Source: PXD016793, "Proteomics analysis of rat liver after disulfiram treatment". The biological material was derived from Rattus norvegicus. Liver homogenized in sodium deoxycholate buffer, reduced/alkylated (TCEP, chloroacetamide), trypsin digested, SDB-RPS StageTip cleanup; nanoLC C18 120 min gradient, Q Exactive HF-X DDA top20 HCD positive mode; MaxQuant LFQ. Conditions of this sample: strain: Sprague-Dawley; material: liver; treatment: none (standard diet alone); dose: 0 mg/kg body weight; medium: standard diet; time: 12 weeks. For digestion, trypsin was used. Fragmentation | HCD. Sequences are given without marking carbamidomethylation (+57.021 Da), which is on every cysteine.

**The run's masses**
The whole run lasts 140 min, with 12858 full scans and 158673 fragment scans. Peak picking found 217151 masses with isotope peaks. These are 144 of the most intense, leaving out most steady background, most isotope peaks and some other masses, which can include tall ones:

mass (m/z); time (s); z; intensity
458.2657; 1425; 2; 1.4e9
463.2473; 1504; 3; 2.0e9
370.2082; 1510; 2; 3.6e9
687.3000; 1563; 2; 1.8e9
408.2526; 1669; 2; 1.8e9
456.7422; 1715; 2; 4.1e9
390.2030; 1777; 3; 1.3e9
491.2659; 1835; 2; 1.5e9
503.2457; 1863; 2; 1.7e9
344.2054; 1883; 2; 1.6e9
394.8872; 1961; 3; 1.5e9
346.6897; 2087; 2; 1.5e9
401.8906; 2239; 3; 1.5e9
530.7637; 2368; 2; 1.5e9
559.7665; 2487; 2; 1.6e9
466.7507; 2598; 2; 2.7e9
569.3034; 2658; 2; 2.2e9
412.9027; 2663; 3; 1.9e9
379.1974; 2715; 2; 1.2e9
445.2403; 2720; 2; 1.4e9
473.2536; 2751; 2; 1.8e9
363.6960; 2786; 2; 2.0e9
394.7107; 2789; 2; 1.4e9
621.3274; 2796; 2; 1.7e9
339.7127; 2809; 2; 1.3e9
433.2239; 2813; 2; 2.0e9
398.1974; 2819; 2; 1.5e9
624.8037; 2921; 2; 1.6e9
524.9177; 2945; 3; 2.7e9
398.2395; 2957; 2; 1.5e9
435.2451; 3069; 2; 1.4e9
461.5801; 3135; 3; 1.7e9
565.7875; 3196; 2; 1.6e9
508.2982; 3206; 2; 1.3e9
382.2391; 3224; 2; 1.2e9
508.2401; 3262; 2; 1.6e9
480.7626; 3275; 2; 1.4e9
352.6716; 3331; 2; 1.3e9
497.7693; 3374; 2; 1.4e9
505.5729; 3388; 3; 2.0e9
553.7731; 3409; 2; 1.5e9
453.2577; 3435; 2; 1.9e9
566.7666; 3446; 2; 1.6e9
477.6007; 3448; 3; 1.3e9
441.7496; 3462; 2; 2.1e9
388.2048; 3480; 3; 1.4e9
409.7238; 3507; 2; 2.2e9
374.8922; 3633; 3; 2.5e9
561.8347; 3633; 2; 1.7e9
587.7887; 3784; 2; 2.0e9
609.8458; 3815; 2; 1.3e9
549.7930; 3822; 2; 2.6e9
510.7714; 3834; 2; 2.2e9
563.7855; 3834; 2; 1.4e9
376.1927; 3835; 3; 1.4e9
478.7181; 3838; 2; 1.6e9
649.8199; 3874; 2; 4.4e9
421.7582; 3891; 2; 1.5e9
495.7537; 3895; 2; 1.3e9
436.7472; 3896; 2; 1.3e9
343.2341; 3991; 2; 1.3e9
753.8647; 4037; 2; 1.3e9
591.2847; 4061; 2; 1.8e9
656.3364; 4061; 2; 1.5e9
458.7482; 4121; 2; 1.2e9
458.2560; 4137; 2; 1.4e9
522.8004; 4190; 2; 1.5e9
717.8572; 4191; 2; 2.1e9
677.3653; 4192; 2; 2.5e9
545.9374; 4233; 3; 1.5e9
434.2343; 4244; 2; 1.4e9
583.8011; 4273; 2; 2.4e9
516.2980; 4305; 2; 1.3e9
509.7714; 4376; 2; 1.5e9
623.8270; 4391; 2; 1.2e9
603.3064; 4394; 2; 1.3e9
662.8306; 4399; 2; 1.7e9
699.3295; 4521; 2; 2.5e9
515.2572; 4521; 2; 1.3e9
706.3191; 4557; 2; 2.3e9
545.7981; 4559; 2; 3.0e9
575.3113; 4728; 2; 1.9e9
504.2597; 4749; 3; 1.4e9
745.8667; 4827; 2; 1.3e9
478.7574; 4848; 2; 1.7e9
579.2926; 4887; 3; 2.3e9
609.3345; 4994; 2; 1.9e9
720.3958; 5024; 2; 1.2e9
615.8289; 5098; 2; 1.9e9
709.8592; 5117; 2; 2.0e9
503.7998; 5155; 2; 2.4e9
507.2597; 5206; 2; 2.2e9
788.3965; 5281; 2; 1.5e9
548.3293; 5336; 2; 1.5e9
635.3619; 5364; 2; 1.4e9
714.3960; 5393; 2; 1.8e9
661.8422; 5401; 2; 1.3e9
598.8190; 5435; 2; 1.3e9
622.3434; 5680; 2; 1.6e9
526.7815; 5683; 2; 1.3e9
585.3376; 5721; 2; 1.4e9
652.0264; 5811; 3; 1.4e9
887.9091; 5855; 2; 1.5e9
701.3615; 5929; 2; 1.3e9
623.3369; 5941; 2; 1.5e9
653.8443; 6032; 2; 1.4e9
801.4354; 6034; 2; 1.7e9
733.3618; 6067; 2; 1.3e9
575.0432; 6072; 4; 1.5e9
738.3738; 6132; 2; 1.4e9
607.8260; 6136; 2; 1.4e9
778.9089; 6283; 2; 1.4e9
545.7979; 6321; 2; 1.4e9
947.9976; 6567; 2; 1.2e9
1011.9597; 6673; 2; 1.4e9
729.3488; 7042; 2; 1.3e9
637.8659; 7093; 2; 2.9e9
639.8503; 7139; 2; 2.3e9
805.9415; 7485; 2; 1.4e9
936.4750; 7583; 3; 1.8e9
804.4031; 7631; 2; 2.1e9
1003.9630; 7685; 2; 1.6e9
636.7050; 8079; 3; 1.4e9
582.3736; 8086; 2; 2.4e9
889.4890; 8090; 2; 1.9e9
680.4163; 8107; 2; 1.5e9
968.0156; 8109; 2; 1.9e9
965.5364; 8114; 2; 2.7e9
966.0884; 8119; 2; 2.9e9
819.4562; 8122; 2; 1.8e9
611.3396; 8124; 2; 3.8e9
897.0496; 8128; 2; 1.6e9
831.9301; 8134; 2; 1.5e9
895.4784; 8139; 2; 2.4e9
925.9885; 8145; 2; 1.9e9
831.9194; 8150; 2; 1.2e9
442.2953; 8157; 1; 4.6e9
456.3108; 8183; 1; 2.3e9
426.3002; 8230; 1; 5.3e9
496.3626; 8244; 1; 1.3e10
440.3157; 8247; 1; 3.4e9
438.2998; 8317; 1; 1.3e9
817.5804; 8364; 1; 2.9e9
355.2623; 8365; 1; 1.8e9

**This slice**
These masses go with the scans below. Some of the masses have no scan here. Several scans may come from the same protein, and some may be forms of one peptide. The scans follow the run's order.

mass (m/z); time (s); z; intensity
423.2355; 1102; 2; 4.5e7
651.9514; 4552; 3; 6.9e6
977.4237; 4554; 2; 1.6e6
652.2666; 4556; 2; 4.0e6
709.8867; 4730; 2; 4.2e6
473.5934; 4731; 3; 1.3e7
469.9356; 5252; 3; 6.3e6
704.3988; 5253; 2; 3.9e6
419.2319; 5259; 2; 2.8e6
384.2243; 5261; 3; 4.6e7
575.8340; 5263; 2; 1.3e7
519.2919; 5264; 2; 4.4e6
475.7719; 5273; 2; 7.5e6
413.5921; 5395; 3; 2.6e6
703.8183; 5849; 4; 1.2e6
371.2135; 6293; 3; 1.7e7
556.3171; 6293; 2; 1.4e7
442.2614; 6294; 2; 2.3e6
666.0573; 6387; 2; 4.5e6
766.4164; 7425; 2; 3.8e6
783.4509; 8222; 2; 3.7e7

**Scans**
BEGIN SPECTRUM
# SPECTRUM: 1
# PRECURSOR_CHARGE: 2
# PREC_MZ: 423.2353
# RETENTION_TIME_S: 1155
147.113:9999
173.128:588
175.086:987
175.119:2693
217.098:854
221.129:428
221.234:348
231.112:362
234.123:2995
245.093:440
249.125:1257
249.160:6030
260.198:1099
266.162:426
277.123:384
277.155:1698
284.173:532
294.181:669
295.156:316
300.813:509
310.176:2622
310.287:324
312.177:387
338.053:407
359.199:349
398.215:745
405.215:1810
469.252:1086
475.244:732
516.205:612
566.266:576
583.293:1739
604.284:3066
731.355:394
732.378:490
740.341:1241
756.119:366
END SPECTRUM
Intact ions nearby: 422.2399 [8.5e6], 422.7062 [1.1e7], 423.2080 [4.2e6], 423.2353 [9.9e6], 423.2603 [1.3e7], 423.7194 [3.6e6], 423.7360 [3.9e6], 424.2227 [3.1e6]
Top candidate: unknown

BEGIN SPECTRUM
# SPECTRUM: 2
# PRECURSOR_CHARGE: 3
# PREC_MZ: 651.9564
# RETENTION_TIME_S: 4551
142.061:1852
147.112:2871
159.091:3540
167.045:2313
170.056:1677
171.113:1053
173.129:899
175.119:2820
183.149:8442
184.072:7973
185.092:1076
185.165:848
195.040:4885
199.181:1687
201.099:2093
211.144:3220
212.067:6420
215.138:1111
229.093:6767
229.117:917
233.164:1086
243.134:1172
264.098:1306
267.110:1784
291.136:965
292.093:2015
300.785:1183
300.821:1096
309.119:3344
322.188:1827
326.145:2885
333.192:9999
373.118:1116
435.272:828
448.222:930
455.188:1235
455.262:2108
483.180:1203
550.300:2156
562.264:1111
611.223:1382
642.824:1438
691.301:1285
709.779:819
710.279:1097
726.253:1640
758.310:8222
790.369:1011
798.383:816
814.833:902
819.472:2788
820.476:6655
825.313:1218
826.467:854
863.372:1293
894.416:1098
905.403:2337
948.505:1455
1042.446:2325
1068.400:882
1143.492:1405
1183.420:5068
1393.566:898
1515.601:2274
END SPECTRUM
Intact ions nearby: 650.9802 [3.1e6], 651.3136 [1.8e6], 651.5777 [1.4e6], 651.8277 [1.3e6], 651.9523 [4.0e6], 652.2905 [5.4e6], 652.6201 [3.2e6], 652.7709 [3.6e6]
Top candidate: NNPLPDCTHDVENDWK, probability 90%
Protein: a variant or close relative of Integral membrane transport protein UST5r (Ust5r, A0A9K3Y8C4)
Fragment annotation: 147.112 = y1, 159.091 = imm. W, 183.149 = int PL-28, 201.099 = a2, 211.144 = int PL, 212.067 = b2-17, 229.093 = b2, 229.117 = int VE, 309.119 = b3-17, 326.145 = b3, 333.192 = y2, 373.118 = int PDC, 448.222 = y3, 562.264 = y4, 611.223 = int PDCTH, 691.301 = y5, 709.779 = y11^2, 710.279 = y11^2 isotope, 726.253 = int PDCTHD, 758.310 = y12^2, 790.369 = y6, 863.372 = y14^2, 905.403 = y7, 1042.446 = y8, 1143.492 = y9, 1515.601 = y12

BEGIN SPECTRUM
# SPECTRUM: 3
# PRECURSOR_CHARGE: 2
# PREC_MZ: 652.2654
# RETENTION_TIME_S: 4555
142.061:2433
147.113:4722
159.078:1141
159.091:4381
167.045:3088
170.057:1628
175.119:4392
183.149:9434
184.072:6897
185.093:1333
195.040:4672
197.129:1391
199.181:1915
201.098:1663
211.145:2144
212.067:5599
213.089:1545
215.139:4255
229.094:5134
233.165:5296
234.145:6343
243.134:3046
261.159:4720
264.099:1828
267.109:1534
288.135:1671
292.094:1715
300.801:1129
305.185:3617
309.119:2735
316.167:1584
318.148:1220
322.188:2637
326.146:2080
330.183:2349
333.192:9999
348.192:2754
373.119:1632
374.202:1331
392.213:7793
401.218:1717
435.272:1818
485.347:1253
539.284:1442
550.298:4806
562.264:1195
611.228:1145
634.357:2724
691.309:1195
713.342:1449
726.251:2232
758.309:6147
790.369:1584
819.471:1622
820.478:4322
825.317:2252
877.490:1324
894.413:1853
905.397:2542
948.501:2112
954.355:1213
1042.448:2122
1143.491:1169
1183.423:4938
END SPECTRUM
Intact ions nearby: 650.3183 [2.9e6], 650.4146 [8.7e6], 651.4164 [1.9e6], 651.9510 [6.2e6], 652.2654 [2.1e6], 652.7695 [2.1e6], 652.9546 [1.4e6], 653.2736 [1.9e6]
Relative to scan 2, the neutral mass is about 650.33 Da lighter. The peaks in common include scan 2's y1, y2, y4, y5, y6, y7, y8 and y9.
Top candidate: CTHDVENDWK, probability 90%
Protein: a variant or close relative of Integral membrane transport protein UST5r (Ust5r, A0A9K3Y8C4)
Fragment annotation: 147.113 = y1, 159.091 = imm. W, 316.167 = y2-17, 333.192 = y2, 562.264 = y4, 691.309 = y5, 790.369 = y6, 905.397 = y7, 1042.448 = y8, 1143.491 = y9

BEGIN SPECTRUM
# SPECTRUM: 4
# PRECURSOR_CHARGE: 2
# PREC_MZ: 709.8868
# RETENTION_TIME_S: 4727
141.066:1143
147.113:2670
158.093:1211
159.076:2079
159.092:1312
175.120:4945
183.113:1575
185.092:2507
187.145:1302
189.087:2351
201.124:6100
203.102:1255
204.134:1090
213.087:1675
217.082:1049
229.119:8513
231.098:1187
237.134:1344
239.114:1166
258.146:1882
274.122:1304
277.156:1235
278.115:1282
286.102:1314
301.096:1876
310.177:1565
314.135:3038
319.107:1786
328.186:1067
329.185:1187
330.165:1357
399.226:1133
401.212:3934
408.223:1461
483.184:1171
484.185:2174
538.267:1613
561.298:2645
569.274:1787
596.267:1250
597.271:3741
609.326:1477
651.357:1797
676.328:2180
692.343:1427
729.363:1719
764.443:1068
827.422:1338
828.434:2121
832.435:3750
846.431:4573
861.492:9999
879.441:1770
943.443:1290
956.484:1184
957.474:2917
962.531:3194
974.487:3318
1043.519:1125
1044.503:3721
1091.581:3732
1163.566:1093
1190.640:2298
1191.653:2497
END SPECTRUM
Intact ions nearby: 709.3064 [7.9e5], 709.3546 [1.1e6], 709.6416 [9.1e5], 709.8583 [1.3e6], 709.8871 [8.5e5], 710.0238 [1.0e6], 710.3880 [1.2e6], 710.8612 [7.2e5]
Top candidate: EVVETPLLHPER, probability 99%
Protein: 26S proteasome regulatory subunit 7 (Psmc2, Q63347)
Fragment annotation: 158.093 = y1-17, 175.120 = y1, 201.124 = a2, 229.119 = b2, 310.177 = b3-18, 328.186 = b3, 330.165 = int VET, 401.212 = y3, 538.267 = y4, 651.357 = y5, 764.443 = y6, 861.492 = y7, 962.531 = y8, 1091.581 = y9, 1190.640 = y10, 1191.653 = y10 isotope
Apparently also in the isolation window: ETTIQGLDGLSER/2 at m/z 709.86, with 231.098 = b2, 561.298 = y5, 676.328 = y6, 846.431 = y8, 974.487 = y9

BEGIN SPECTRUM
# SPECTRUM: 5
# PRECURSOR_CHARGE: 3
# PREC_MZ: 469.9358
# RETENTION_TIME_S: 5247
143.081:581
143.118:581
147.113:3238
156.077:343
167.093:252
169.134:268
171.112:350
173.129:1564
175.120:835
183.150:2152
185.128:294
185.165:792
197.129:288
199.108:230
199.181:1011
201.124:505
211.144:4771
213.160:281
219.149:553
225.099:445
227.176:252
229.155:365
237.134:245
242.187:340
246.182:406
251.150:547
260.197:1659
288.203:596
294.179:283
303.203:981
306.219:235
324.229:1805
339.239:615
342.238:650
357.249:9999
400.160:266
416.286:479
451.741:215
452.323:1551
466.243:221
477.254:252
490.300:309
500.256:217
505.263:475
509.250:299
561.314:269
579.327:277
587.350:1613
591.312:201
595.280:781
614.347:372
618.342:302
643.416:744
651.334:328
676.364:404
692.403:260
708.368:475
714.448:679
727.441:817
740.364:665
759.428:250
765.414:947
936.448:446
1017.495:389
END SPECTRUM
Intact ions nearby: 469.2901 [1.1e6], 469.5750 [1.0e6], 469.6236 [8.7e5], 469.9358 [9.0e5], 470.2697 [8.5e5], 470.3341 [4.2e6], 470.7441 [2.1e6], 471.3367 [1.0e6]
Top candidate: LHTNELLPTTLR, probability 90%
Protein: Integral membrane transport protein UST5r (Ust5r, A0A9K3Y8C4)
Fragment annotation: 175.120 = y1, 251.150 = b2, 288.203 = y2, 294.179 = y5^2, 466.243 = b4, 490.300 = y4, 579.327 = y10^2, 587.350 = y5, 595.280 = b5, 708.368 = b6

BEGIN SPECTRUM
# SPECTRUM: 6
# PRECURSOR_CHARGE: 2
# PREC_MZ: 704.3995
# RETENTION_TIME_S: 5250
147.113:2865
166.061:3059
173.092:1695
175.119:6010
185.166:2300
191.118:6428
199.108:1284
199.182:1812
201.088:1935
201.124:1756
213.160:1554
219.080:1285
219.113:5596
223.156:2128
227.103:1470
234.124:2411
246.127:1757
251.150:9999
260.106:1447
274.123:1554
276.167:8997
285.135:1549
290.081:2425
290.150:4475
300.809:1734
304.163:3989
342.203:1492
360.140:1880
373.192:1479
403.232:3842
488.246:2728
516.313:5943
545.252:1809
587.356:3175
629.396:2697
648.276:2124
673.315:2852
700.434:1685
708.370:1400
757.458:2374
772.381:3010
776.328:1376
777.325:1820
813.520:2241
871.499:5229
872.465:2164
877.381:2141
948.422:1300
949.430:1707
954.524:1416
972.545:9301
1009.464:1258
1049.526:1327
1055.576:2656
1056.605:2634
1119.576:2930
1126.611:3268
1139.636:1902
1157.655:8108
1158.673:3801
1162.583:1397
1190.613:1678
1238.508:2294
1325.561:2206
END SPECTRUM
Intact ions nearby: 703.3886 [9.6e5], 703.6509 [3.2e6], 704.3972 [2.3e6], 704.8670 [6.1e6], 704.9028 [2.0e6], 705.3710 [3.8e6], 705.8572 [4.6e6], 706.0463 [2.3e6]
The same neutral mass as scan 5, at another charge and at about the same time. The peaks in common include scan 5's b2, b6, y1 and y5.
Top candidate: LHTNELLPTTLR, probability 99%
Protein: Integral membrane transport protein UST5r (Ust5r, A0A9K3Y8C4)
Fragment annotation: 175.119 = y1, 223.156 = a2, 251.150 = b2, 587.356 = y5, 700.434 = y6, 708.370 = b6, 813.520 = y7, 1056.605 = y9, 1139.636 = y10-18, 1157.655 = y10
Apparently also in the isolation window: AFAM(+15.99)TNQILVER/2 at m/z 704.86, with 219.113 = b2, 290.150 = b3, 304.163 = y2, 403.232 = y3, 516.313 = y4, 629.396 = y5, 757.458 = y6, 871.499 = y7, 972.545 = y8

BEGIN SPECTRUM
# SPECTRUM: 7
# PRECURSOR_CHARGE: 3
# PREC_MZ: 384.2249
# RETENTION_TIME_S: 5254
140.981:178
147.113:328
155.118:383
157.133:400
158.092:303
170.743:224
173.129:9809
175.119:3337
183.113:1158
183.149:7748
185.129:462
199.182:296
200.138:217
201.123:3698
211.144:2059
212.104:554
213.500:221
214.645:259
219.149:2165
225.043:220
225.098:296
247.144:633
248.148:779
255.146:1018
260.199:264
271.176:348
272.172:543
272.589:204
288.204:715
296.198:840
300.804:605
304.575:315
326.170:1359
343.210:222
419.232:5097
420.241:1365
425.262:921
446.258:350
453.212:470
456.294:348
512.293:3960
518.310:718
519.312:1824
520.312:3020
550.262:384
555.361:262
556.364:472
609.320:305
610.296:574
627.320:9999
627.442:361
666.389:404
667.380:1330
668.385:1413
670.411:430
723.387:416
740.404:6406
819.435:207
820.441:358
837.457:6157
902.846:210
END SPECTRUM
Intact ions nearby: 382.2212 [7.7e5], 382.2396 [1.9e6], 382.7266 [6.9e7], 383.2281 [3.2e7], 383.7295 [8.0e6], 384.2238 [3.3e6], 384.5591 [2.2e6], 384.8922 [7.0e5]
Top candidate: ISIPLDSHLR, probability 99%
Protein: Integral membrane transport protein UST5r (Ust5r, A0A9K3Y8C4)
Fragment annotation: 158.092 = y1-17, 173.129 = a2, 175.119 = y1, 183.113 = b2-18, 183.149 = int IP-28, 201.123 = b2, 211.144 = int IP, 225.098 = int SH, 271.176 = y2-17, 288.204 = y2, 296.198 = b3-18, 326.170 = int PLD, 419.232 = y7^2, 425.262 = y3, 453.212 = int LDSH, 512.293 = y4, 550.262 = int PLDSH, 610.296 = y5-17, 627.320 = y5, 740.404 = y6, 837.457 = y7

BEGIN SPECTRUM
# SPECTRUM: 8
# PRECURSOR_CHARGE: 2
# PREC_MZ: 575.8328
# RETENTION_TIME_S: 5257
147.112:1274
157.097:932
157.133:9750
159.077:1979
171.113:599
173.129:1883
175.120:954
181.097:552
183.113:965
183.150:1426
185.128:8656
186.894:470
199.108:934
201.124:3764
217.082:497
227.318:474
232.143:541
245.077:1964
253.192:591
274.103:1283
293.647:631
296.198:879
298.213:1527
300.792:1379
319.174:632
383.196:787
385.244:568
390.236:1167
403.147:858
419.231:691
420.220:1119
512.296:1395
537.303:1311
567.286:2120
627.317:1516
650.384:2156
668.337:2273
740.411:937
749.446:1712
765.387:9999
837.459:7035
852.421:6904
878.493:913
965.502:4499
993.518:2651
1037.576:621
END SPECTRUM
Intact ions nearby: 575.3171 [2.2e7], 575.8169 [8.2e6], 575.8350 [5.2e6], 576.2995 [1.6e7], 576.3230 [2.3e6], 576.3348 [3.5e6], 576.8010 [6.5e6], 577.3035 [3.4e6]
Same neutral mass as scan 7, in a different charge state and at about the same time. Shared peaks include that scan's b2, y1, y4, y5, y6, y7 and y7^2.
Top candidate: ISIPLDSHLR, probability 99%
Protein: Integral membrane transport protein UST5r (Ust5r, A0A9K3Y8C4)
Fragment annotation: 173.129 = a2, 175.120 = y1, 183.113 = b2-18, 201.124 = b2, 296.198 = b3-18, 419.231 = y7^2, 512.296 = y4, 627.317 = y5, 740.411 = y6, 837.459 = y7, 1037.576 = y9
Apparently also in the isolation window: SADEVLFSGVK/2 at m/z 576.30, with 147.112 = y1, 159.077 = b2, 274.103 = b3, 390.236 = y4, 403.147 = b4, 537.303 = y5, 650.384 = y6

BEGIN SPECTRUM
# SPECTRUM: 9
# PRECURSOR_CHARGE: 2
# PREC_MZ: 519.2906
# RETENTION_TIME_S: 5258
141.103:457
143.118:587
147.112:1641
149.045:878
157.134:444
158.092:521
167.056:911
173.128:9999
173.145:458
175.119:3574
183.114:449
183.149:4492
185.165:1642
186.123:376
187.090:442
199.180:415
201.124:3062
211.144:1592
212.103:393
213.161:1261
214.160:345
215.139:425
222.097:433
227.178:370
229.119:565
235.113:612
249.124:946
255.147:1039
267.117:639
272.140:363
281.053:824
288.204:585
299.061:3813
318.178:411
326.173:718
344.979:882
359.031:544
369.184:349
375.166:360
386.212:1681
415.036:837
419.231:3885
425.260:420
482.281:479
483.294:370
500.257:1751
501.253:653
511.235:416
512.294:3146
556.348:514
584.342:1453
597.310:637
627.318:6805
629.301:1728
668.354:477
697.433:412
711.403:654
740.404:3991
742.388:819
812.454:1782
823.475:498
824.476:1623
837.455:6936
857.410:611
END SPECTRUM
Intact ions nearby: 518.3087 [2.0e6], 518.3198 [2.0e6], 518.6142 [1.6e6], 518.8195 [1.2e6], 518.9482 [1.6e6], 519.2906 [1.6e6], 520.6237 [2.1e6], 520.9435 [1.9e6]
Compared with scan 8, this peptide measures about 113.08 Da lighter. The peaks in common include that scan's y1, y4, y5, y6, y7 and y7^2.
Top candidate: SIPLDSHLR, probability 99%
Protein: Integral membrane transport protein UST5r (Ust5r, A0A9K3Y8C4)
Fragment annotation: 158.092 = y1-17, 173.128 = a2, 175.119 = y1, 183.114 = b2-18, 183.149 = int IP-28, 201.124 = b2, 211.144 = int IP, 229.119 = int LD, 288.204 = y2, 326.173 = int PLD, 419.231 = y7^2, 425.260 = y3, 512.294 = y4, 627.318 = y5, 740.404 = y6, 837.455 = y7

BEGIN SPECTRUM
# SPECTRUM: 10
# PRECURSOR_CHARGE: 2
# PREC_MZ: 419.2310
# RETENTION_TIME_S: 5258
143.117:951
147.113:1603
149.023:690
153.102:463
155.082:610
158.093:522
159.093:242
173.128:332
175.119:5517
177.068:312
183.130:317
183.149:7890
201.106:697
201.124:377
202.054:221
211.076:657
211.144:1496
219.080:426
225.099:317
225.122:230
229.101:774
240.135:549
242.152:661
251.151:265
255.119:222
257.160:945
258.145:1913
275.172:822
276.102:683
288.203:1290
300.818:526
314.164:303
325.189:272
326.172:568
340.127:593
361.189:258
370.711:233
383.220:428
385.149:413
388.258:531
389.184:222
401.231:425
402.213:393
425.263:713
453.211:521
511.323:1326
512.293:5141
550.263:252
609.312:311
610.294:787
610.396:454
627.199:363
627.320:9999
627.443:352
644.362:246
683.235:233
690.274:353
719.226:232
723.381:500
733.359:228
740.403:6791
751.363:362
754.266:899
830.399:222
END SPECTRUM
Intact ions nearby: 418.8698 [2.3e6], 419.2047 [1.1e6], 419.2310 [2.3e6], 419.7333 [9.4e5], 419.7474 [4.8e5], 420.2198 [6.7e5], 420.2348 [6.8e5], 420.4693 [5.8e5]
Relative to scan 9, this peptide measures about 200.12 Da lighter. Shared peaks include scan 9's y1, y2, y3, y4, y5 and y6.
Top candidate: PLDSHLR, probability 99%
Protein: Integral membrane transport protein UST5r (Ust5r, A0A9K3Y8C4)
Fragment annotation: 158.093 = y1-17, 175.119 = y1, 183.149 = a2, 211.144 = b2, 225.099 = int SH, 251.151 = int HL, 288.203 = y2, 314.164 = y5^2, 326.172 = b3, 340.127 = int DSH, 370.711 = y6^2, 425.263 = y3, 453.211 = int LDSH, 512.293 = y4, 550.263 = b5, 609.312 = y5-18, 610.294 = y5-17, 627.320 = y5, 723.381 = y6-17, 740.403 = y6

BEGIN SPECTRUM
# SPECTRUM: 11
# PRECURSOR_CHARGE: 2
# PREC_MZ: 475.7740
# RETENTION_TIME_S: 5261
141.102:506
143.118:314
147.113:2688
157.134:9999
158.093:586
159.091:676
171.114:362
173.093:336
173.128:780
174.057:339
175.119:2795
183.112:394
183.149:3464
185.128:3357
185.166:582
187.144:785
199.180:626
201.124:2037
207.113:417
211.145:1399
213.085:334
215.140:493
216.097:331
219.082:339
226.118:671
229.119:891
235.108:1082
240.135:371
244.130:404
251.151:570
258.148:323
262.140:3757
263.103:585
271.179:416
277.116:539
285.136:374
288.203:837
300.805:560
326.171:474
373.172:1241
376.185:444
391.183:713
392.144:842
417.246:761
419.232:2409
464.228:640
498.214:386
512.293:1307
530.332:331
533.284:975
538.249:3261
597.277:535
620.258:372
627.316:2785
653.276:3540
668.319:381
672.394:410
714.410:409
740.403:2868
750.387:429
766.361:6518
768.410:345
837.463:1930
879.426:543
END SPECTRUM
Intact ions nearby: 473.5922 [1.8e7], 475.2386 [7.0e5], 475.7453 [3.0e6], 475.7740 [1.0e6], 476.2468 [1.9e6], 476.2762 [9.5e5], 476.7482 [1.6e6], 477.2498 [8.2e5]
Relative to scan 9, the neutral mass is about 87.03 Da lighter. Shared peaks include scan 9's y1, y2, y4, y5, y6, y7 and y7^2.
Top candidate: IPLDSHLR, probability 99%
Protein: Integral membrane transport protein UST5r (Ust5r, A0A9K3Y8C4)
Fragment annotation: 158.093 = y1-17, 175.119 = y1, 183.149 = a2, 211.145 = b2, 271.179 = y2-17, 288.203 = y2, 326.171 = int PLD, 419.232 = y7^2, 512.293 = y4, 627.316 = y5, 740.403 = y6, 837.463 = y7

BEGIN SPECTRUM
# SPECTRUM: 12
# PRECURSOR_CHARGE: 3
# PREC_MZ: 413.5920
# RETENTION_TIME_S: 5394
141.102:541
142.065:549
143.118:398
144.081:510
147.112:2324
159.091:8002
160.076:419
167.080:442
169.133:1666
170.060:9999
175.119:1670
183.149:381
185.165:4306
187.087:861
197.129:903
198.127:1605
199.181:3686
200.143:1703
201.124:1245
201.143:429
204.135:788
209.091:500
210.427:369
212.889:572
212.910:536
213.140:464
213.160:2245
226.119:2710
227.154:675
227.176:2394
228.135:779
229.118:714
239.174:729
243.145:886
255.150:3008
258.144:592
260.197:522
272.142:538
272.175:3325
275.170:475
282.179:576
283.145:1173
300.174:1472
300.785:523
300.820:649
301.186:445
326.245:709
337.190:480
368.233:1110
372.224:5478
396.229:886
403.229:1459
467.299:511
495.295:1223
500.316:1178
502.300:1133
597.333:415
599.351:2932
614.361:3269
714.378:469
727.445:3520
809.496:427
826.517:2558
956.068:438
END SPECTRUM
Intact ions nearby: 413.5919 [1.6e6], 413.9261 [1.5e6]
Top candidate: WLIVINKPQK, probability 99%
Protein: a variant or close relative of Integral membrane transport protein UST5r (Ust5r, A0A9K3Y8C4)
Fragment annotation: 147.112 = y1, 159.091 = imm. W, 258.144 = y2-17, 272.175 = a2, 275.170 = y2, 300.174 = b2, 326.245 = int LIV, 372.224 = y3, 500.316 = y4, 597.333 = y5-17, 614.361 = y5, 727.445 = y6, 809.496 = y7-17, 826.517 = y7

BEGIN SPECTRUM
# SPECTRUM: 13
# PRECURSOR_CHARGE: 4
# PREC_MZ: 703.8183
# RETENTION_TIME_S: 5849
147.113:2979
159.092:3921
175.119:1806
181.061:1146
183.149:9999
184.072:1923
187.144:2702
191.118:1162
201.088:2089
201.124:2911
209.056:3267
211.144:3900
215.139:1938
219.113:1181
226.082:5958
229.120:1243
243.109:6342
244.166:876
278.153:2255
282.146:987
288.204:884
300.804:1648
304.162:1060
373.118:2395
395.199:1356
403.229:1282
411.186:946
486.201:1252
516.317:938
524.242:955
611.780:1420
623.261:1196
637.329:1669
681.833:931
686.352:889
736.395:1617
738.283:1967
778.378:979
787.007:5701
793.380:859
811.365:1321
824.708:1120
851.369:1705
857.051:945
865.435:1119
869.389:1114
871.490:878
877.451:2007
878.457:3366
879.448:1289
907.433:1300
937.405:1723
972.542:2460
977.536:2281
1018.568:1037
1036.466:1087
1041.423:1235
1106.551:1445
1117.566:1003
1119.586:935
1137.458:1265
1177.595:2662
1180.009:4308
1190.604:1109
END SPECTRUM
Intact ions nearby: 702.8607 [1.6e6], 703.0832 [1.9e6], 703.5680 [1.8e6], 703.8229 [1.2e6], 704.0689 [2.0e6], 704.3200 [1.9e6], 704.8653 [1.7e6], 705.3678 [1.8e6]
Top candidate: NQPLPDCIHDIGNDWEESRQEMK as its M+1 isotope, probability 99%
Protein: Integral membrane transport protein UST5r (Ust5r, A0A9K3Y8C4)
Fragment annotation: 147.113 = y1, 159.092 = imm. W, 226.082 = b2-17, 243.109 = b2, 278.153 = y2, 373.118 = int PDC, 486.201 = int LPDC, 611.780 = y9^2, 623.261 = int PDCIH, 738.283 = int PDCIHD, 778.378 = y6, 787.007 = y19^3, 811.365 = y13^2, 824.708 = y20^3, 857.051 = y21^3, 907.433 = y7, 937.405 = y15^2, 1036.466 = y8, 1180.009 = y19^2

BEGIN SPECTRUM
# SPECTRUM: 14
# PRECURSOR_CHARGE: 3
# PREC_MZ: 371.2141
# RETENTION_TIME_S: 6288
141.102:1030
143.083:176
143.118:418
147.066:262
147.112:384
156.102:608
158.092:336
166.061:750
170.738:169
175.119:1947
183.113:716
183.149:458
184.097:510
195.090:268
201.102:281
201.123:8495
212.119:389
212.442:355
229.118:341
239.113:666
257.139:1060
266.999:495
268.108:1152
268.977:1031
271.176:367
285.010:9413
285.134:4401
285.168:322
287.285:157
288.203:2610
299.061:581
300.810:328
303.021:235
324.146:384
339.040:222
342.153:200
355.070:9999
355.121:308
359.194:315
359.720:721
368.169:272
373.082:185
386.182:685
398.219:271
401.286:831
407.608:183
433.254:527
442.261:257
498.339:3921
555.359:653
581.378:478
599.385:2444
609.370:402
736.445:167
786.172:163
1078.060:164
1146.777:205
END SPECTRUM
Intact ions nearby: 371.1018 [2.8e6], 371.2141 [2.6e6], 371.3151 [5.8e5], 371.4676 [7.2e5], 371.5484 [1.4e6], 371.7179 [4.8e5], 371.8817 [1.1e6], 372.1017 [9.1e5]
Top candidate: DLFHTPILR, probability 99%
Protein: Integral membrane transport protein UST5r (Ust5r, A0A9K3Y8C4)
Fragment annotation: 158.092 = y1-17, 175.119 = y1, 201.123 = a2, 229.118 = b2, 271.176 = y2-17, 288.203 = y2, 359.720 = y6-18^2, 368.169 = int FHT-18, 386.182 = int FHT, 398.219 = int LFH, 401.286 = y3, 433.254 = y7-18^2, 442.261 = y7^2, 498.339 = y4, 581.378 = y5-18, 599.385 = y5, 736.445 = y6

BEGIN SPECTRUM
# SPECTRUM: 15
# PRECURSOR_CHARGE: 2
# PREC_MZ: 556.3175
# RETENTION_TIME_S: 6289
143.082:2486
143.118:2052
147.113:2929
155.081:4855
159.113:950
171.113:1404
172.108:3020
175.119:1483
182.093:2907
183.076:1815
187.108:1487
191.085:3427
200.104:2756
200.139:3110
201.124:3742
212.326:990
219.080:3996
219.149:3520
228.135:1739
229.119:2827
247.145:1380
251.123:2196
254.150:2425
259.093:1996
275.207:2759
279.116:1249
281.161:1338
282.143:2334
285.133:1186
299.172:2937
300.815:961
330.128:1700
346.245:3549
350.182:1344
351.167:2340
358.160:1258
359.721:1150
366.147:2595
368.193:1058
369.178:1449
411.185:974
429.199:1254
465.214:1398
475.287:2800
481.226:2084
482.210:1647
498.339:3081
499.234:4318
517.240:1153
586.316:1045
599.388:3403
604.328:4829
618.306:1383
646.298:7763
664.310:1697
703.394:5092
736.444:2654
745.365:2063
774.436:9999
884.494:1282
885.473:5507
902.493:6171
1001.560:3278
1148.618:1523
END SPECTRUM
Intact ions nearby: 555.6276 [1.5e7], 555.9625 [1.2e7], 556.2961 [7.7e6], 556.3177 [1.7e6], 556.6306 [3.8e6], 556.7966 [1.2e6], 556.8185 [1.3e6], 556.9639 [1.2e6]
The same neutral mass as scan 14, in a different charge state and at about the same time. Recurring here: that scan's b2, y1, y4, y5 and y6.
Top candidate: DLFHTPILR, probability 90%
Protein: Integral membrane transport protein UST5r (Ust5r, A0A9K3Y8C4)
Fragment annotation: 175.119 = y1, 201.124 = a2, 229.119 = b2, 359.721 = y6-18^2, 498.339 = y4, 599.388 = y5, 736.444 = y6
Apparently also in the isolation window: QAVSMFVQAVEEAKK/3 at m/z 555.63, with 147.113 = y1, 200.104 = b2, 275.207 = y2, 299.172 = b3, 346.245 = y3, 475.287 = y4, 517.240 = b5, 604.328 = y5, 664.310 = b6, 703.394 = y6, 774.436 = y7, 902.493 = y8, 1001.560 = y9

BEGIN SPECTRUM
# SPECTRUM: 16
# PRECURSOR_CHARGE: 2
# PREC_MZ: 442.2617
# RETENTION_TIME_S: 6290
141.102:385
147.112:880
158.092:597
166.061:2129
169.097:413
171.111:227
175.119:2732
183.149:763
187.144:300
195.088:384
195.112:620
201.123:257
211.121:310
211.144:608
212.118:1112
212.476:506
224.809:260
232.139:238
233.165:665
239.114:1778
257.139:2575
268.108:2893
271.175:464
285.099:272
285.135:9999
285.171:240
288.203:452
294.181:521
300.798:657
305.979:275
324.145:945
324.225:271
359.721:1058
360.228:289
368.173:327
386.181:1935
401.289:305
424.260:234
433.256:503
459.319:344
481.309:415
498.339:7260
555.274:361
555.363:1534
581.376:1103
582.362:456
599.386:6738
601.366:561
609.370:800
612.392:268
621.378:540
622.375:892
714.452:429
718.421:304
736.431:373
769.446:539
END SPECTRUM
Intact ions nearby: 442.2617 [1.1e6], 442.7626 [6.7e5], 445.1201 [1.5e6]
Relative to scan 15, the neutral mass is about 228.11 Da lighter. The two peak together, so the shorter may have broken off the longer in the ion source. Recurring here: that scan's y1, y4 and y5.
Top candidate: FHTPILR, probability 99%
Protein: Integral membrane transport protein UST5r (Ust5r, A0A9K3Y8C4)
Fragment annotation: 158.092 = y1-17, 175.119 = y1, 183.149 = int PI-28, 211.144 = int PI, 239.114 = int HT, 257.139 = a2, 271.175 = y2-17, 285.135 = b2, 288.203 = y2, 359.721 = y6-18^2, 368.173 = b3-18, 386.181 = b3, 401.289 = y3, 433.256 = parent-18^2, 481.309 = y4-17, 498.339 = y4, 581.376 = y5-18, 582.362 = y5-17, 599.386 = y5

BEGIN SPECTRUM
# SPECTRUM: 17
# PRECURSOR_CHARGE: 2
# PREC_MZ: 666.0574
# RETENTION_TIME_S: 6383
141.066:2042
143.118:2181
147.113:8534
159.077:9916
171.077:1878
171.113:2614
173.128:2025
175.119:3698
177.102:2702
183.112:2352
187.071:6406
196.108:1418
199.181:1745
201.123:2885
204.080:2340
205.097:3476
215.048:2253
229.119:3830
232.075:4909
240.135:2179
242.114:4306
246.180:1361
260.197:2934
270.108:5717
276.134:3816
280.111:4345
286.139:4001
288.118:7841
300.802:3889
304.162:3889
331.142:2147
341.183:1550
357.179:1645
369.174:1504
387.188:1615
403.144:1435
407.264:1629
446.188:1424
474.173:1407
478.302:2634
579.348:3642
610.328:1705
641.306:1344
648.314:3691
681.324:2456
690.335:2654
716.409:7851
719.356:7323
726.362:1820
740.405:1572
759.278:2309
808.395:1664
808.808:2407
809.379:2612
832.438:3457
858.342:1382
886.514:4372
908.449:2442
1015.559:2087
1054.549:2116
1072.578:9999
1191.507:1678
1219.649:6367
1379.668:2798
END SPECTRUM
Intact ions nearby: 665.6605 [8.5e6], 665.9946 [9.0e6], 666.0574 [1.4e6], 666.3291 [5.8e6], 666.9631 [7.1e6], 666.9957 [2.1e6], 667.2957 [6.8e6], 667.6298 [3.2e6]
Top candidate: no confident match

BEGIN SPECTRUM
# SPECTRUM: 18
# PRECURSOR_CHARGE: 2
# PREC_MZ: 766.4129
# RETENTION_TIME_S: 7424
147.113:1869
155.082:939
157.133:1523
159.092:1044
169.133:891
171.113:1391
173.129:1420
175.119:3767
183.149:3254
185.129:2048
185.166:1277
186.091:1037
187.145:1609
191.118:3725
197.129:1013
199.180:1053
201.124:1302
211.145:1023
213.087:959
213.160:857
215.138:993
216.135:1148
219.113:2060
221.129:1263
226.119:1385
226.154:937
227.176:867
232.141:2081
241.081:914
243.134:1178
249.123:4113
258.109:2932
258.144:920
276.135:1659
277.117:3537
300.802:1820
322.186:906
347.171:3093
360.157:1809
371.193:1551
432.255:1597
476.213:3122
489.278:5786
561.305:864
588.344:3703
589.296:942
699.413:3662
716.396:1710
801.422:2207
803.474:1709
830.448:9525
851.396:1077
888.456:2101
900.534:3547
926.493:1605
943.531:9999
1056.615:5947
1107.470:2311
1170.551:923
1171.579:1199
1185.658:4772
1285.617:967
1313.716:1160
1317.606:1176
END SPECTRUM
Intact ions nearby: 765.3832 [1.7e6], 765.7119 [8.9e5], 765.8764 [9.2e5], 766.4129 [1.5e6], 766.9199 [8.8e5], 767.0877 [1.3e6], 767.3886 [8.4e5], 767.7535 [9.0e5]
Top candidate: AFQELLNQVGSLGR, probability 99%
Protein: Integral membrane transport protein UST5r (Ust5r, A0A9K3Y8C4)
Fragment annotation: 171.113 = int LG, 173.129 = int SL-28, 175.119 = y1, 191.118 = a2, 199.180 = int LL-28, 201.124 = int SL, 215.138 = int EL-28, 219.113 = b2, 227.176 = int LL, 232.141 = y2, 243.134 = int EL, 258.109 = int QE, 258.144 = int GSL, 276.135 = int FQ, 347.171 = b3, 371.193 = int QEL, 432.255 = y4, 476.213 = b4, 489.278 = y5, 561.305 = a5, 588.344 = y6, 589.296 = b5, 830.448 = y8, 943.531 = y9, 1056.615 = y10, 1185.658 = y11, 1313.716 = y12

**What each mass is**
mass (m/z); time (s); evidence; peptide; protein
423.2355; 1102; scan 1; unlabelled; -
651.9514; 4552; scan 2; NNPLPDCTHDVENDWK; a variant or close relative of Ust5r
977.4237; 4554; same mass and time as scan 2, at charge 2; NNPLPDCTHDVENDWK; a variant or close relative of Ust5r
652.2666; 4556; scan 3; CTHDVENDWK; a variant or close relative of Ust5r
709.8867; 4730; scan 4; EVVETPLLHPER; Psmc2
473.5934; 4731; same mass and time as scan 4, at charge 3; EVVETPLLHPER; Psmc2
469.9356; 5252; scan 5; LHTNELLPTTLR; Ust5r
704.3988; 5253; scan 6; LHTNELLPTTLR; Ust5r
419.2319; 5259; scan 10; PLDSHLR; Ust5r
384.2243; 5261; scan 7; ISIPLDSHLR; Ust5r
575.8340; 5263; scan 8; ISIPLDSHLR; Ust5r
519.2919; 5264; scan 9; SIPLDSHLR; Ust5r
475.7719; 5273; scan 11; IPLDSHLR; Ust5r
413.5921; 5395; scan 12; WLIVINKPQK; a variant or close relative of Ust5r
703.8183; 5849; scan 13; NQPLPDCIHDIGNDWEESRQEMK as its M+1 isotope; Ust5r
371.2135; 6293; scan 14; DLFHTPILR; Ust5r
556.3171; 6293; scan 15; DLFHTPILR; Ust5r
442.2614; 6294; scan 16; FHTPILR; Ust5r
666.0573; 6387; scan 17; unlabelled; -
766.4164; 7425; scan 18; AFQELLNQVGSLGR; Ust5r
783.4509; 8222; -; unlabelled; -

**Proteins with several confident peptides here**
- Scans 2, 3, 5, 6, 7, 8, 9, 10, 11, 12, 13, 14, 15, 16 and 18: 12 peptides of Integral membrane transport protein UST5r (Ust5r, A0A9K3Y8C4) or of its close relatives.